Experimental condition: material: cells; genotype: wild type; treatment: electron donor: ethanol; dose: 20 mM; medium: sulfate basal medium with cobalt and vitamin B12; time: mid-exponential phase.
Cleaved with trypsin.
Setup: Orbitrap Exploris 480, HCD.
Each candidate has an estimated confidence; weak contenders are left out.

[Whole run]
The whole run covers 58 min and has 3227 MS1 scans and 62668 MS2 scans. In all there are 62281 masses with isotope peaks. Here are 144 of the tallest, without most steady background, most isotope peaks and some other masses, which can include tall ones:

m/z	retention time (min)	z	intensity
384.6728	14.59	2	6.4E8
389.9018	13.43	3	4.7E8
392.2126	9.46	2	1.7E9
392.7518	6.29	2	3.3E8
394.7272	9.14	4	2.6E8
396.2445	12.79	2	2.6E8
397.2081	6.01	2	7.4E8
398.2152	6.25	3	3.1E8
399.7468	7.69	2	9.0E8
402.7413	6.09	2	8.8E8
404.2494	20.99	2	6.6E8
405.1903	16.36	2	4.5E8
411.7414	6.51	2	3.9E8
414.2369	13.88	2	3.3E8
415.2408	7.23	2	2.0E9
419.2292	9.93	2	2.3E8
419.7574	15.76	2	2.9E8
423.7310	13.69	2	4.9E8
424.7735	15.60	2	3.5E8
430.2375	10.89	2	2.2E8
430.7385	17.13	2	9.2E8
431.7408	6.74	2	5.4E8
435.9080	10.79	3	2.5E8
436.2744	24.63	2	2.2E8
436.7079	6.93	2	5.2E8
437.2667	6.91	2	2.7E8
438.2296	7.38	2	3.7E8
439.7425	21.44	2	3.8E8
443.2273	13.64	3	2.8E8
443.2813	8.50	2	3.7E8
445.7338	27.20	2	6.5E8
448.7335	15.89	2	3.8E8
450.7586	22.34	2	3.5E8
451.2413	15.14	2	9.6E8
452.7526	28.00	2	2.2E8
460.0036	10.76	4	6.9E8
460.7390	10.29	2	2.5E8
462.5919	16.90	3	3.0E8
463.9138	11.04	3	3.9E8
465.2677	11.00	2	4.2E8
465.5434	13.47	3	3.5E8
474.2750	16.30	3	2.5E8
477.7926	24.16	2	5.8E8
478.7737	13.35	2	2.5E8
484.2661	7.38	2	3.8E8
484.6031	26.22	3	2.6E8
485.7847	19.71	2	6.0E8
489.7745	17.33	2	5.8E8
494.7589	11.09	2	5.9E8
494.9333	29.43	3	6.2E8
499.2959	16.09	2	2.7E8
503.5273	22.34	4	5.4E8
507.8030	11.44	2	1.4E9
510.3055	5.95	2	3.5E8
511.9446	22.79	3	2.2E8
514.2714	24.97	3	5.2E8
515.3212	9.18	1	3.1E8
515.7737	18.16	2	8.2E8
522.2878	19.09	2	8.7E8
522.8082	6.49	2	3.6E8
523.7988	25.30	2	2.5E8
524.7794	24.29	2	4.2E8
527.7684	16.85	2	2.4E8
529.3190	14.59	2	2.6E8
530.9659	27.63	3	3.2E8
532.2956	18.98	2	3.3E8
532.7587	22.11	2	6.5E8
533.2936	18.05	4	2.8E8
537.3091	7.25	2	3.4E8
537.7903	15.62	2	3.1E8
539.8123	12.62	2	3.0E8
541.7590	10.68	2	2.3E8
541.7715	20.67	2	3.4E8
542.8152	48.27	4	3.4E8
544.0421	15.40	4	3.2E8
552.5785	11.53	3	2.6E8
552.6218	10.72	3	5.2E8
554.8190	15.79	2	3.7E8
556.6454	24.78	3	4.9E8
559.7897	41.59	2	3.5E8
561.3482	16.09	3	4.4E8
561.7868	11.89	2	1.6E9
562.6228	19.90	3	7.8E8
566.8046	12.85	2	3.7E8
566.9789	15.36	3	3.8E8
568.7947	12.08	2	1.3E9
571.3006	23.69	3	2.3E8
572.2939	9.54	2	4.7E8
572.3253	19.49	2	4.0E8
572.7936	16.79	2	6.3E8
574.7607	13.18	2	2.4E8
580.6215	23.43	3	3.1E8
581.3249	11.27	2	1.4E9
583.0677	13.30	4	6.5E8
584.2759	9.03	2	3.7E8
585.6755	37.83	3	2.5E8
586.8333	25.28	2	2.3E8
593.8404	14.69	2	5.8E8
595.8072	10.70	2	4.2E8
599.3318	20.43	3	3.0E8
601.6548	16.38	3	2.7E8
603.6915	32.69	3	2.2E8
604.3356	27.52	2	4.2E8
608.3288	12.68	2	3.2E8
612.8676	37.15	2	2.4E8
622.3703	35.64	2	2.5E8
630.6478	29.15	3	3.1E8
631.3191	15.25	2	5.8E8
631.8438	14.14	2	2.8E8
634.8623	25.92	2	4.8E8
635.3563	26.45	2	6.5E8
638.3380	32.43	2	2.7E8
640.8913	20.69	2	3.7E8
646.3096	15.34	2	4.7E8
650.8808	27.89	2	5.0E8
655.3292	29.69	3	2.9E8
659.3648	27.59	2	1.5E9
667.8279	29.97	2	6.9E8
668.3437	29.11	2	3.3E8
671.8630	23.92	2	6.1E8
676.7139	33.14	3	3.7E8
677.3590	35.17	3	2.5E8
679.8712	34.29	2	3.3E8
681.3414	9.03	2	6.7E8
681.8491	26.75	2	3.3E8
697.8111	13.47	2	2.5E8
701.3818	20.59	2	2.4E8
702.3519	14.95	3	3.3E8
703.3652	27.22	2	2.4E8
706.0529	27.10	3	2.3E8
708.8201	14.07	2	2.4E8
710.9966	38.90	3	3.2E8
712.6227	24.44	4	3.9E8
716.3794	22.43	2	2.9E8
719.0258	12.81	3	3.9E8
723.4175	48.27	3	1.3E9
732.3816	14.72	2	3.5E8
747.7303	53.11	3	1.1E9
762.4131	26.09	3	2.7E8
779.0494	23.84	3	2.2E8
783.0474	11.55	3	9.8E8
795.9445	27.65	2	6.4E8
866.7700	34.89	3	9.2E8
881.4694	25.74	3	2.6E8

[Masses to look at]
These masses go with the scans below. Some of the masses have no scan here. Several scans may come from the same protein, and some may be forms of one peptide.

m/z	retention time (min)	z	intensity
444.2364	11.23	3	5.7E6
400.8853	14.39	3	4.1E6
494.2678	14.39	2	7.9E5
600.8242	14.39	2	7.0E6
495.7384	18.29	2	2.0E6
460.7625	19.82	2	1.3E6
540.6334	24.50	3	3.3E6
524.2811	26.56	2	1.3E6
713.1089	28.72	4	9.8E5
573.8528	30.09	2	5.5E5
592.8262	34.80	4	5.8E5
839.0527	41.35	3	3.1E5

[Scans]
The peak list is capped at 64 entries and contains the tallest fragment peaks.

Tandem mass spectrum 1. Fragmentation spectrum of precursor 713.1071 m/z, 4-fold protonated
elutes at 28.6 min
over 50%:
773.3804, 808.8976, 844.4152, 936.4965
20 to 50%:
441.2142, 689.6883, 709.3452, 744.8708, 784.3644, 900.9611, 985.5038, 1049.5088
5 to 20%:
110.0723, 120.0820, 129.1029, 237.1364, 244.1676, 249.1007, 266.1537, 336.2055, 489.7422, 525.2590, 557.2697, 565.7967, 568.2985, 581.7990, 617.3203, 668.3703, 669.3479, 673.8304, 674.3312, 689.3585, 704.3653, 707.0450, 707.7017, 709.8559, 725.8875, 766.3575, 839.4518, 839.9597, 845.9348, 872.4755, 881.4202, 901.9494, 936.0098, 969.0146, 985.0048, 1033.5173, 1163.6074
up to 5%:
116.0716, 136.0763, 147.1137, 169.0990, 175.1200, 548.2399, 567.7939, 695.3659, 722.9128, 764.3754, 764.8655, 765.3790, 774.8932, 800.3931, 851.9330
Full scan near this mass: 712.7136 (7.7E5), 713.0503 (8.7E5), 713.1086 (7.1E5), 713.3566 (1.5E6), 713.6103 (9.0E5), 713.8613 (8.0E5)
Identified fragments: y14^2 at 773.3804, y15^2 at 808.8976, y16^2 at 844.4152, b7 at 784.3644, y17^2 at 900.9611, b10 at 1049.5088, y19^2+i at 985.5038, y20^3+i at 689.6883, y12^2 at 709.3452, b8^2 at 441.2142, y13^2 at 744.8708, y20^3 at 689.3585, b10^2 at 525.2590, y19^2 at 985.0048, b8 at 881.4202, y11^2+i at 674.3312, b11^2 at 581.7990, y11^2 at 673.8304, b12^2 at 617.3203, b9^2 at 489.7422, b3 at 336.2055, imm(H) at 110.0723, b2 at 237.1364, y20^2 at 1033.5173, imm(F) at 120.0820, y9^2 at 565.7967, b7-H2O at 766.3575, b6 at 669.3479, int(PPA) at 266.1537, y14-NH3^2 at 764.8655, y1 at 175.1200, imm(Y) at 136.0763, y15-NH3^2 at 800.3931, y14-H2O^2 at 764.3754, int(PA) at 169.0990
ID: VHVGFEDPPALAAGAASEEEALGHYRR
How sure: confident, 99%
Other possibilities: -

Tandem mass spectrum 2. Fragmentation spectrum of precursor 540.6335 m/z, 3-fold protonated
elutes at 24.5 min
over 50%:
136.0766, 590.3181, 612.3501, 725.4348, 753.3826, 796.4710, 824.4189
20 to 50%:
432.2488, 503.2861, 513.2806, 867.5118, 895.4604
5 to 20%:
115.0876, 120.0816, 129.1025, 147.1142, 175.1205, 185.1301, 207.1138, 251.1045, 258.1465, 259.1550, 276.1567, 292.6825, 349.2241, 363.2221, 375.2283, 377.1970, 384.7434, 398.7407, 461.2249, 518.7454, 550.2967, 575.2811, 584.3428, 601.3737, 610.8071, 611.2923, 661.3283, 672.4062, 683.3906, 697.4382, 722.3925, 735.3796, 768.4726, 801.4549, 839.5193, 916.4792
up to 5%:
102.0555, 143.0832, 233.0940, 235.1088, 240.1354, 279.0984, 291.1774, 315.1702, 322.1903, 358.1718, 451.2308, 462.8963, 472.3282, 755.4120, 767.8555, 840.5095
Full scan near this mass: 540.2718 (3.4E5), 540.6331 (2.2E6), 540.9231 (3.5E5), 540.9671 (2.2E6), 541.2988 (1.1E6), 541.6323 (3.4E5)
Identified fragments: b6 at 612.3501, imm(Y) at 136.0766, y6 at 590.3181, b7 at 725.4348, y7 at 753.3826, b8 at 796.4710, y8 at 824.4189, b9 at 867.5118, b5 at 513.2806, y9 at 895.4604, y5 at 503.2861, y4 at 432.2488, a7 at 697.4382, int(AY-CO) at 207.1138, y2 at 276.1567, y1-H2O at 129.1025, y7-H2O at 735.3796, a9 at 839.5193, y2-H2O at 258.1465, b11-H2O^2 at 550.2967, int(AA-CO) at 115.0876, y7^2 at 377.1970, b8^2 at 398.7407, b7^2 at 363.2221, int(YS) at 251.1045, b2 at 185.1301, y1 at 147.1142, y3 at 375.2283, int(YS-H2O) at 233.0940, int(SAGV) at 315.1702, int(AA) at 143.0832, imm(E) at 102.0555, int(AY) at 235.1088
ID: ALRGDVLAAYSAGVEK
How sure: confident, 99%
Other possibilities: -

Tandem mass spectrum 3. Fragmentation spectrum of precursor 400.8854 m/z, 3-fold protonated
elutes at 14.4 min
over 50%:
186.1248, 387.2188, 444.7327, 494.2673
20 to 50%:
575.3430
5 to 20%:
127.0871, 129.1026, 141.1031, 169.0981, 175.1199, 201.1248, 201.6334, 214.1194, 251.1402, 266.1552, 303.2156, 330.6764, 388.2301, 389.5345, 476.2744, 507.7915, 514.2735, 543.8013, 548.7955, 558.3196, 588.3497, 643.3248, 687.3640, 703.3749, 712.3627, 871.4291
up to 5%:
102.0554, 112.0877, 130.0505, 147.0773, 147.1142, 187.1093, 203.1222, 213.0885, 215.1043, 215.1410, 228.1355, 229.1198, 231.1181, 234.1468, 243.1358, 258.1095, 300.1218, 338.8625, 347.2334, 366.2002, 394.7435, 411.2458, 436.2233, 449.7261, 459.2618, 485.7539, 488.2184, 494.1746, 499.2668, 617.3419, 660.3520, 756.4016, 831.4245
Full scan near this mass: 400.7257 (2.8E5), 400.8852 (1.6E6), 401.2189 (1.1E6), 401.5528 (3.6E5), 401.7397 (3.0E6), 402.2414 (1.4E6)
Identified fragments: y8^2 at 494.2673, y6^2 at 387.2188, y7^2 at 444.7327, a2 at 186.1248, y1 at 175.1199, y5^2 at 330.6764, b2 at 214.1194, y3^2 at 201.6334, y9^2 at 543.8013, y5-NH3 at 643.3248, y4-NH3 at 514.2735, y4^2 at 266.1552, y7-NH3 at 871.4291, int(DL-CO) at 201.1248, int(LE-CO) at 215.1410, int(LE) at 243.1358, y6-NH3 at 756.4016, imm(R-NH3) at 112.0877, y7-NH3^2 at 436.2233, int(VD) at 215.1043, y8-NH3^2 at 485.7539, int(DL) at 229.1198, int(VD-CO) at 187.1093, imm(E) at 102.0554, y5 at 660.3520
ID: NVVDLEEARR
How sure: confident, 99%
Other possibilities: -
Looks chimeric with: GGIVEISK/2 at m/z 401.74, with y1 at 147.1142, b3 at 228.1355, y2 at 234.1468, y3 at 347.2334, y4 at 476.2744, y5 at 575.3430

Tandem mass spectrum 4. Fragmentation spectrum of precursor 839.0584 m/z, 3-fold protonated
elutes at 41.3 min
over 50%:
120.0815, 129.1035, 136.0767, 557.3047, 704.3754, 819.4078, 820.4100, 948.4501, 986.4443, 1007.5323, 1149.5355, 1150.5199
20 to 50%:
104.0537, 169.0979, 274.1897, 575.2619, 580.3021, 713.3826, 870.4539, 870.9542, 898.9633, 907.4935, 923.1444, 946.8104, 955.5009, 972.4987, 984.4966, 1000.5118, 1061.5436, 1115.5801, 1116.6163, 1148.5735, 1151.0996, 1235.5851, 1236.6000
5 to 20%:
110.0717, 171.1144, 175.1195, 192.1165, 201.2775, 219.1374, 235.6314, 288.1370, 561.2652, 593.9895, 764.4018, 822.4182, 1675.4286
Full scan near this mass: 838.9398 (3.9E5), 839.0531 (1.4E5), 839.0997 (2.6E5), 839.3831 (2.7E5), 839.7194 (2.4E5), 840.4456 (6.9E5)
Identified fragments: y6 at 704.3754, imm(F) at 120.0815, y5 at 557.3047, imm(Y) at 136.0767, y8 at 948.4501, y7+i at 820.4100, y7 at 819.4078, b9 at 986.4443, imm(M) at 104.0537, y9 at 1061.5436, y11 at 1235.5851, y10 at 1148.5735, y2 at 274.1897, b10^2 at 575.2619, y1 at 175.1195, imm(H) at 110.0717, b2 at 171.1144
ID: LGHGPDFDFYMSSLEDFPGEVR
How sure: fairly confident, 90%
Other possibilities: -

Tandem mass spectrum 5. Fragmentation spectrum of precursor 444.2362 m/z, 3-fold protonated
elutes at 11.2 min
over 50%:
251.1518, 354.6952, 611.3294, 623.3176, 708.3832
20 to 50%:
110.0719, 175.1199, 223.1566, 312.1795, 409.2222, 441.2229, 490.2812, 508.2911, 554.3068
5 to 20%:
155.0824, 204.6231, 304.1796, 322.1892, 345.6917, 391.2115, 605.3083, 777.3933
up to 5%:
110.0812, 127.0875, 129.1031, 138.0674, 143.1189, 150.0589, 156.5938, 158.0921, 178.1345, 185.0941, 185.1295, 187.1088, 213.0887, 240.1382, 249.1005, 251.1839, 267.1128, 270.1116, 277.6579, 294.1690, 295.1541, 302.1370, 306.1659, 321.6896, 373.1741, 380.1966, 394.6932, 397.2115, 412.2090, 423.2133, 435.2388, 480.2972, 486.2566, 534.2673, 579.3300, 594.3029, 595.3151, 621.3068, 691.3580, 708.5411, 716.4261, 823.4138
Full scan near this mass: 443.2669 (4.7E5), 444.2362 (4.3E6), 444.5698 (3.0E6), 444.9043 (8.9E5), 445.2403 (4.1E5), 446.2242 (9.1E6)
Identified fragments: y6^2 at 354.6952, y5 at 611.3294, y6 at 708.3832, b6 at 623.3176, b2 at 251.1518, imm(H) at 110.0719, y3 at 441.2229, y2 at 312.1795, b4 at 409.2222, y4 at 554.3068, a2 at 223.1566, y1 at 175.1199, b5 at 508.2911, b5-H2O at 490.2812, int(PG) at 155.0824, b4-H2O at 391.2115, b8 at 777.3933, b3-H2O at 304.1796, b3 at 322.1892, y6-H2O^2 at 345.6917, b6-H2O at 605.3083, a5 at 480.2972, int(PG-CO) at 127.0875, y6-NH3 at 691.3580, y7 at 823.4138, y5-NH3 at 594.3029, int(SVD) at 302.1370, int(PGLE) at 397.2115, b8-H2O^2 at 380.1966, y5^2 at 306.1659, y7^2 at 412.2090, y3-H2O at 423.2133, int(PGLEH) at 534.2673, y2-NH3 at 295.1541, int(LA) at 185.1295, y4^2 at 277.6579, int(ASVD) at 373.1741, int(SV) at 187.1088, int(EH-H2O) at 249.1005, y2^2 at 156.5938, y1-NH3 at 158.0921, int(DPG) at 270.1116, y2-H2O at 294.1690, int(DP-CO) at 185.0941, int(DP) at 213.0887, int(EH) at 267.1128
ID: HLASVDPGLEHR
How sure: confident, 99%
Other possibilities: -

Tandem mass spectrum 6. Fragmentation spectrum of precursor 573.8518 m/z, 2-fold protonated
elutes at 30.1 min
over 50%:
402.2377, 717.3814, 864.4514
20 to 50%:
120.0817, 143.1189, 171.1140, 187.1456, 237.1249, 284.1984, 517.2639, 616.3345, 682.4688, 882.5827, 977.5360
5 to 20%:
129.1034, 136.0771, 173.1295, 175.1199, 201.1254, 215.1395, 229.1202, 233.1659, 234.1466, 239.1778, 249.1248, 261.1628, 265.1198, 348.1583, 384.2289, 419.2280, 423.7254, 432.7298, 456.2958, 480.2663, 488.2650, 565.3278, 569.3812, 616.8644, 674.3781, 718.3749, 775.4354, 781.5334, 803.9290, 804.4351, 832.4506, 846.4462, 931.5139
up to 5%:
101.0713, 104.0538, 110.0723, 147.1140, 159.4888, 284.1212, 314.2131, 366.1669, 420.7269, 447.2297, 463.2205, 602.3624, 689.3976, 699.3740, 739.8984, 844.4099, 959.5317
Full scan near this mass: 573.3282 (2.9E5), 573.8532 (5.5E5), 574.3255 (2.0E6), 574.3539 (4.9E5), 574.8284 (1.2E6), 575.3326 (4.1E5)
Identified fragments: y8 at 882.5827, y6 at 682.4688, a2 at 237.1249, y4 at 456.2958, b2 at 265.1198, y7 at 781.5334, y5 at 569.3812, imm(Y) at 136.0771, y1 at 175.1199, b3-H2O at 348.1583, b4-H2O at 447.2297, b3 at 366.1669
ID: TYTVILPIAR
How sure: confident, 99%
Other possibilities: -
Looks chimeric with: GLLFTVDPASK/2 at m/z 574.33, with y1 at 147.1140, b2 at 171.1140, y2 at 234.1466, b3 at 284.1984, y4 at 402.2377, y5 at 517.2639, y6 at 616.3345, y7 at 717.3814, y8 at 864.4514, y9 at 977.5360

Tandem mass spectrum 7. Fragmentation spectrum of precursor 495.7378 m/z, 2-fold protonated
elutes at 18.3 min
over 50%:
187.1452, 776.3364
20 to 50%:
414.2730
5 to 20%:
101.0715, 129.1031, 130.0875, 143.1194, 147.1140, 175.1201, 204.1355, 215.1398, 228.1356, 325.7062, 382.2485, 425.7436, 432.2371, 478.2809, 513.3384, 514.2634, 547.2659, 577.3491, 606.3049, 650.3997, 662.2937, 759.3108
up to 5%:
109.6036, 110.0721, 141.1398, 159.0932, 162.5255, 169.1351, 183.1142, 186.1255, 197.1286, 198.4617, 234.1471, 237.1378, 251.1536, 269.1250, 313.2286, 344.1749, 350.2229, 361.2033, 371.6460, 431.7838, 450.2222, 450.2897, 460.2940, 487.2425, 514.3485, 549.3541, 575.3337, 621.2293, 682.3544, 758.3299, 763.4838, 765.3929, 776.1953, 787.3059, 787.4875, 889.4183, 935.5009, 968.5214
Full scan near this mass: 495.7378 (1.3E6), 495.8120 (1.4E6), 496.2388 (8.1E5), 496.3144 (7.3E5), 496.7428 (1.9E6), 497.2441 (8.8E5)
Identified fragments: y6 at 776.3364, a2 at 187.1452, y5 at 662.2937, y3 at 432.2371, y4 at 547.2659, b2 at 215.1398, y6-NH3 at 759.3108, y1 at 175.1201, imm(W) at 159.0932, y7 at 889.4183, y2 at 361.2033, b2-H2O at 197.1286, y2-NH3 at 344.1749, y6-H2O at 758.3299
ID: TLNDDAWR
How sure: confident, 99%
Other possibilities: -
Looks chimeric with: AGVLHVPLGK/2 at m/z 495.81, with y1 at 147.1140, y2 at 204.1355, b3 at 228.1356, y4 at 414.2730, b5 at 478.2809, b6 at 577.3491, y6 at 650.3997, y7 at 763.4838, b8 at 787.4875

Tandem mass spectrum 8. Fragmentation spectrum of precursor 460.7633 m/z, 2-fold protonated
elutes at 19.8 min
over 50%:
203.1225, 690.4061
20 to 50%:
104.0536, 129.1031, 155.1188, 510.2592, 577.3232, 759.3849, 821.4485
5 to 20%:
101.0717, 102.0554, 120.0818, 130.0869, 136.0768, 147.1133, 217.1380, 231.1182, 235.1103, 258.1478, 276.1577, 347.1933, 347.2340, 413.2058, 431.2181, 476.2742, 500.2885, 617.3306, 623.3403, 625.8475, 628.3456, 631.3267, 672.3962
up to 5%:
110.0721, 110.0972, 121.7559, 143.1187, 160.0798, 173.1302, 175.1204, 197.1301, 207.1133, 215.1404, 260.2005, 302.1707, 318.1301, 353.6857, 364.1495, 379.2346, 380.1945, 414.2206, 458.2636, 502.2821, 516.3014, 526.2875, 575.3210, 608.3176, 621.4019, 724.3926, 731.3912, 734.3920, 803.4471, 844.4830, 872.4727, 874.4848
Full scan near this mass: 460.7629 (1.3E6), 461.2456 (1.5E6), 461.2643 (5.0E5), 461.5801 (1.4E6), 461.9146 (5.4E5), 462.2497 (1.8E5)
Identified fragments: y6 at 690.4061, a2 at 203.1225, y7 at 821.4485, imm(M) at 104.0536, y5 at 577.3232, y1-H2O at 129.1031, y1 at 147.1133, b2 at 231.1182, y3 at 347.2340, y6-H2O at 672.3962, y4 at 476.2742, y1-NH3 at 130.0869, int(LTES) at 431.2181, imm(E) at 102.0554, int(LT-H2O) at 197.1301, y7-H2O at 803.4471, int(TES) at 318.1301, int(LT) at 215.1404, y4-H2O at 458.2636, y2 at 260.2005
ID: VMLTESLK
How sure: confident, 99%
Other possibilities: -
Looks chimeric with: MTRLEQIYAEK/3 at m/z 461.25, with y2 at 276.1577, y3 at 347.1933, b4 at 502.2821, y4 at 510.2592, y5 at 623.3403, b5 at 631.3267, b6 at 759.3849, b7 at 872.4727

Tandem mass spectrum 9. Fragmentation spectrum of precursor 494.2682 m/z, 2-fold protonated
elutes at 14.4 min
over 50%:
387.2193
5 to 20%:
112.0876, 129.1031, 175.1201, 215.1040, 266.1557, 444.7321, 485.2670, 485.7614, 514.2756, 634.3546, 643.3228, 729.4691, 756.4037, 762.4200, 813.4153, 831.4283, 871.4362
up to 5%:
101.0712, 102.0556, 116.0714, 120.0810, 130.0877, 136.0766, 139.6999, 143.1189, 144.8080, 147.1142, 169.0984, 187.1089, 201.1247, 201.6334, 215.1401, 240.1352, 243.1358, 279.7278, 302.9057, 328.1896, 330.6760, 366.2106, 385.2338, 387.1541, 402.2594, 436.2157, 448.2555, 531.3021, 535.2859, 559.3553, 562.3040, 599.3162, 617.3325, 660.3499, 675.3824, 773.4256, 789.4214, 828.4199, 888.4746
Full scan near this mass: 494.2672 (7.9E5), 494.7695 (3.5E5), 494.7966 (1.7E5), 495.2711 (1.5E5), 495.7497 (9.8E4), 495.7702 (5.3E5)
Against scan 3, this peptide measures about 213.11 Da lighter. The two peak together, so the shorter may have broken off the longer in the ion source. The peaks in common include that scan's y1, y4^2, y5, y5^2, y6^2 and y7^2.
Identified fragments: y6^2 at 387.2193, y1 at 175.1201, y7-NH3 at 871.4362, y7^2 at 444.7321, y4-NH3 at 514.2756, y5-NH3 at 643.3228, y4^2 at 266.1557, b2 at 215.1040, y6-NH3 at 756.4037, precursor-H2O^2 at 485.2670, imm(R-NH3) at 112.0876, b7 at 813.4153, int(LE) at 243.1358, y4 at 531.3021, b3 at 328.1896, y3 at 402.2594, y3-NH3 at 385.2338, y5^2 at 330.6760, y5 at 660.3499, y6 at 773.4256, y7-NH3^2 at 436.2157, a2 at 187.1089, imm(E) at 102.0556, int(LE-CO) at 215.1401
ID: VDLEEARR
How sure: confident, 99%
Other possibilities: -

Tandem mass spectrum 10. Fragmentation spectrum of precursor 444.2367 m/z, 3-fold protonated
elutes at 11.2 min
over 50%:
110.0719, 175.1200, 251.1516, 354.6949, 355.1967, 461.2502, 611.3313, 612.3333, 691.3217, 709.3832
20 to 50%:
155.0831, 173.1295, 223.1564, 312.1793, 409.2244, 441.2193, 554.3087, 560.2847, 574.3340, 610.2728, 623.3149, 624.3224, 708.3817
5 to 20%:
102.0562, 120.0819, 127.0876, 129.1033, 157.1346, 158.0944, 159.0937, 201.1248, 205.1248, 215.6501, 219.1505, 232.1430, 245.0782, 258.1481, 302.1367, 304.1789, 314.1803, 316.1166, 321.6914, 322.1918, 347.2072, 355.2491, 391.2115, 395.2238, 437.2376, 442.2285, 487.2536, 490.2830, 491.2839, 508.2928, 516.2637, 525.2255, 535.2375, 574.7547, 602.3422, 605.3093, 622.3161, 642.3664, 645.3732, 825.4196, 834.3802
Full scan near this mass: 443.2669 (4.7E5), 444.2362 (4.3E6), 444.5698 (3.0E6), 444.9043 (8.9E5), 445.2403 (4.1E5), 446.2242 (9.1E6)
Same precursor as scan 5 and at about the same time. Shared peaks include that scan's b6, y1, y2, y3, y4, y5, y6 and y6^2.
Identified fragments: imm(H) at 110.0719, y5 at 611.3313, b2 at 251.1516, y1 at 175.1200, y6^2 at 354.6949, a2 at 223.1564, y6 at 708.3817, y2 at 312.1793, b6 at 623.3149, b4 at 409.2244, y3 at 441.2193, y4 at 554.3087, int(PG) at 155.0831, b3-H2O at 304.1789, b3 at 322.1918, b4-H2O at 391.2115, b5-H2O at 490.2830, b5 at 508.2928, b6-H2O at 605.3093, imm(E) at 102.0562, y1-NH3 at 158.0944, int(SVD) at 302.1367, int(ASV) at 258.1481, int(PG-CO) at 127.0876
ID: HLASVDPGLEHR
How sure: confident, 99%
Other possibilities: -

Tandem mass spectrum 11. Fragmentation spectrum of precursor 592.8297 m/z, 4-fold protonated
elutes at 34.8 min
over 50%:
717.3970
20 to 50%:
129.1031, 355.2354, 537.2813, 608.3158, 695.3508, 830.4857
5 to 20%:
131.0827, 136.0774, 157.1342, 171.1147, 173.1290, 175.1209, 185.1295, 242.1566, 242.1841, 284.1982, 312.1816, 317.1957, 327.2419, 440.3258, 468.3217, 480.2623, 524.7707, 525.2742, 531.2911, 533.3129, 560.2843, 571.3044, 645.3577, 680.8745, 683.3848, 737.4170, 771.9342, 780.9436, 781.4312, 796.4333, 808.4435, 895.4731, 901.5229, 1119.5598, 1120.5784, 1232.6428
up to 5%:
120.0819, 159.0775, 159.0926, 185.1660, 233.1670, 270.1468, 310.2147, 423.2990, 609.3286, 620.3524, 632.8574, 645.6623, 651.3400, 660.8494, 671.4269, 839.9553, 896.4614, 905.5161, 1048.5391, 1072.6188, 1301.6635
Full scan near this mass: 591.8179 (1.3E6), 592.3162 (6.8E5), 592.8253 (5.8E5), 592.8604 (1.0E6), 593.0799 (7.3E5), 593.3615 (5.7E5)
Identified fragments: y7 at 695.3508, y5 at 537.2813, y6 at 608.3158, b12^2 at 680.8745, y11-H2O^2 at 531.2911, b2 at 242.1841, b13^2 at 737.4170, b11^2 at 645.3577, y1 at 175.1209, b14^2 at 780.9436, b14-H2O^2 at 771.9342, y4 at 480.2623, imm(Y) at 136.0774, y3 at 317.1957, y9 at 895.4731, y8 at 808.4435, imm(W) at 159.0926
ID: LKPAVTHIWQDALSISAGYAAR
How sure: confident, 99%
Other possibilities: -
Looks chimeric with: LGLALPSPFAAK/2 at m/z 592.86, with b2 at 171.1147, b3 at 284.1982, b4 at 355.2354, b5 at 468.3217, y5 at 533.3129, y7 at 717.3970, y8 at 830.4857, y9 at 901.5229

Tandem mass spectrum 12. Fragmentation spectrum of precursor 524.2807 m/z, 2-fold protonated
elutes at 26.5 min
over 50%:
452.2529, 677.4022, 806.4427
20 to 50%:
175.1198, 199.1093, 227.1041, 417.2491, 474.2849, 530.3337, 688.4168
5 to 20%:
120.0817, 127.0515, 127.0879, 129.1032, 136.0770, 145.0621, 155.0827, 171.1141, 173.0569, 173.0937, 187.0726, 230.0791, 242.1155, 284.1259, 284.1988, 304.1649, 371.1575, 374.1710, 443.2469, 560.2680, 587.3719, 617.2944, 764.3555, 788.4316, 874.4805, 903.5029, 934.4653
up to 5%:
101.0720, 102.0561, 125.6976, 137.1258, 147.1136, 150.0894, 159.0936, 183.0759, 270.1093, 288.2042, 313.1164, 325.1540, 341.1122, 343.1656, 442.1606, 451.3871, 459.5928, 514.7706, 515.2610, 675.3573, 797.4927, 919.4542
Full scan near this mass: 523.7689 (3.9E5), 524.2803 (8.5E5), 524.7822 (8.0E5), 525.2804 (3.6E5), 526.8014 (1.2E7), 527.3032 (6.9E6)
Identified fragments: y5 at 677.4022, y7^2 at 452.2529, y6 at 806.4427, y4 at 530.3337, int(PE) at 227.1041, y3 at 417.2491, y1 at 175.1198, int(PE-CO) at 199.1093, b2 at 145.0621, y7 at 903.5029, y6-H2O at 788.4316, imm(F) at 120.0817, b2-H2O at 127.0515, int(PEF) at 374.1710, y7-H2O^2 at 443.2469, int(GP-CO) at 127.0879, int(GP) at 155.0827, int(GPE) at 284.1259, b3 at 242.1155, y2 at 304.1649, b4 at 371.1575, a4 at 343.1656, imm(E) at 102.0561
ID: SGPEFILER
How sure: confident, 99%
Other possibilities: -

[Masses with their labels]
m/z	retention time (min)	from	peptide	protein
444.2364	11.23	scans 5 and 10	HLASVDPGLEHR	Glycosyl transferase family 1 domain-containing protein (A0A4V0YRF0)
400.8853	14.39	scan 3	NVVDLEEARR	Glycosyl transferase family 1 domain-containing protein (A0A4V0YRF0)
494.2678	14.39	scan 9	VDLEEARR	Glycosyl transferase family 1 domain-containing protein (A0A4V0YRF0)
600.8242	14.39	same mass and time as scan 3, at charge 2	NVVDLEEARR	Glycosyl transferase family 1 domain-containing protein (A0A4V0YRF0)
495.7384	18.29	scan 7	TLNDDAWR	Glycosyl transferase family 1 domain-containing protein (A0A4V0YRF0)
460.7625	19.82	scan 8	VMLTESLK	Glycosyl transferase family 1 domain-containing protein (A0A4V0YRF0)
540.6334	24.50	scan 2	ALRGDVLAAYSAGVEK	Arsenate reductase (A0A4V0YQC3)
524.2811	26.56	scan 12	SGPEFILER	Glycosyl transferase family 1 domain-containing protein (A0A4V0YRF0)
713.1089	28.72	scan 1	VHVGFEDPPALAAGAASEEEALGHYRR	Arsenate reductase (A0A4V0YQC3)
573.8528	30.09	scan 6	TYTVILPIAR	Glycosyl transferase family 1 domain-containing protein (A0A4V0YRF0)
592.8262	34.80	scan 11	LKPAVTHIWQDALSISAGYAAR	Glycosyl transferase family 1 domain-containing protein (A0A4V0YRF0)
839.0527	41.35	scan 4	LGHGPDFDFYMSSLEDFPGEVR	Glycosyl transferase family 1 domain-containing protein (A0A4V0YRF0)

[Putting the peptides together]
- Scans 1 and 2: 2 peptides of Arsenate reductase (C3Y92_00520, A0A4V0YQC3, Solidesulfovibrio carbinolicus). These scans cover residues 24-39 and 97-123 of its 141 residues.
- Scans 3, 4, 5, 6, 7, 8, 9, 10, 11 and 12: 9 peptides of Glycosyl transferase family 1 domain-containing protein (C3Y92_19975, A0A4V0YRF0, Solidesulfovibrio carbinolicus). These scans cover residues 30-47, 128-171, 197-218, 451-458 and 464-472 of its 491 residues.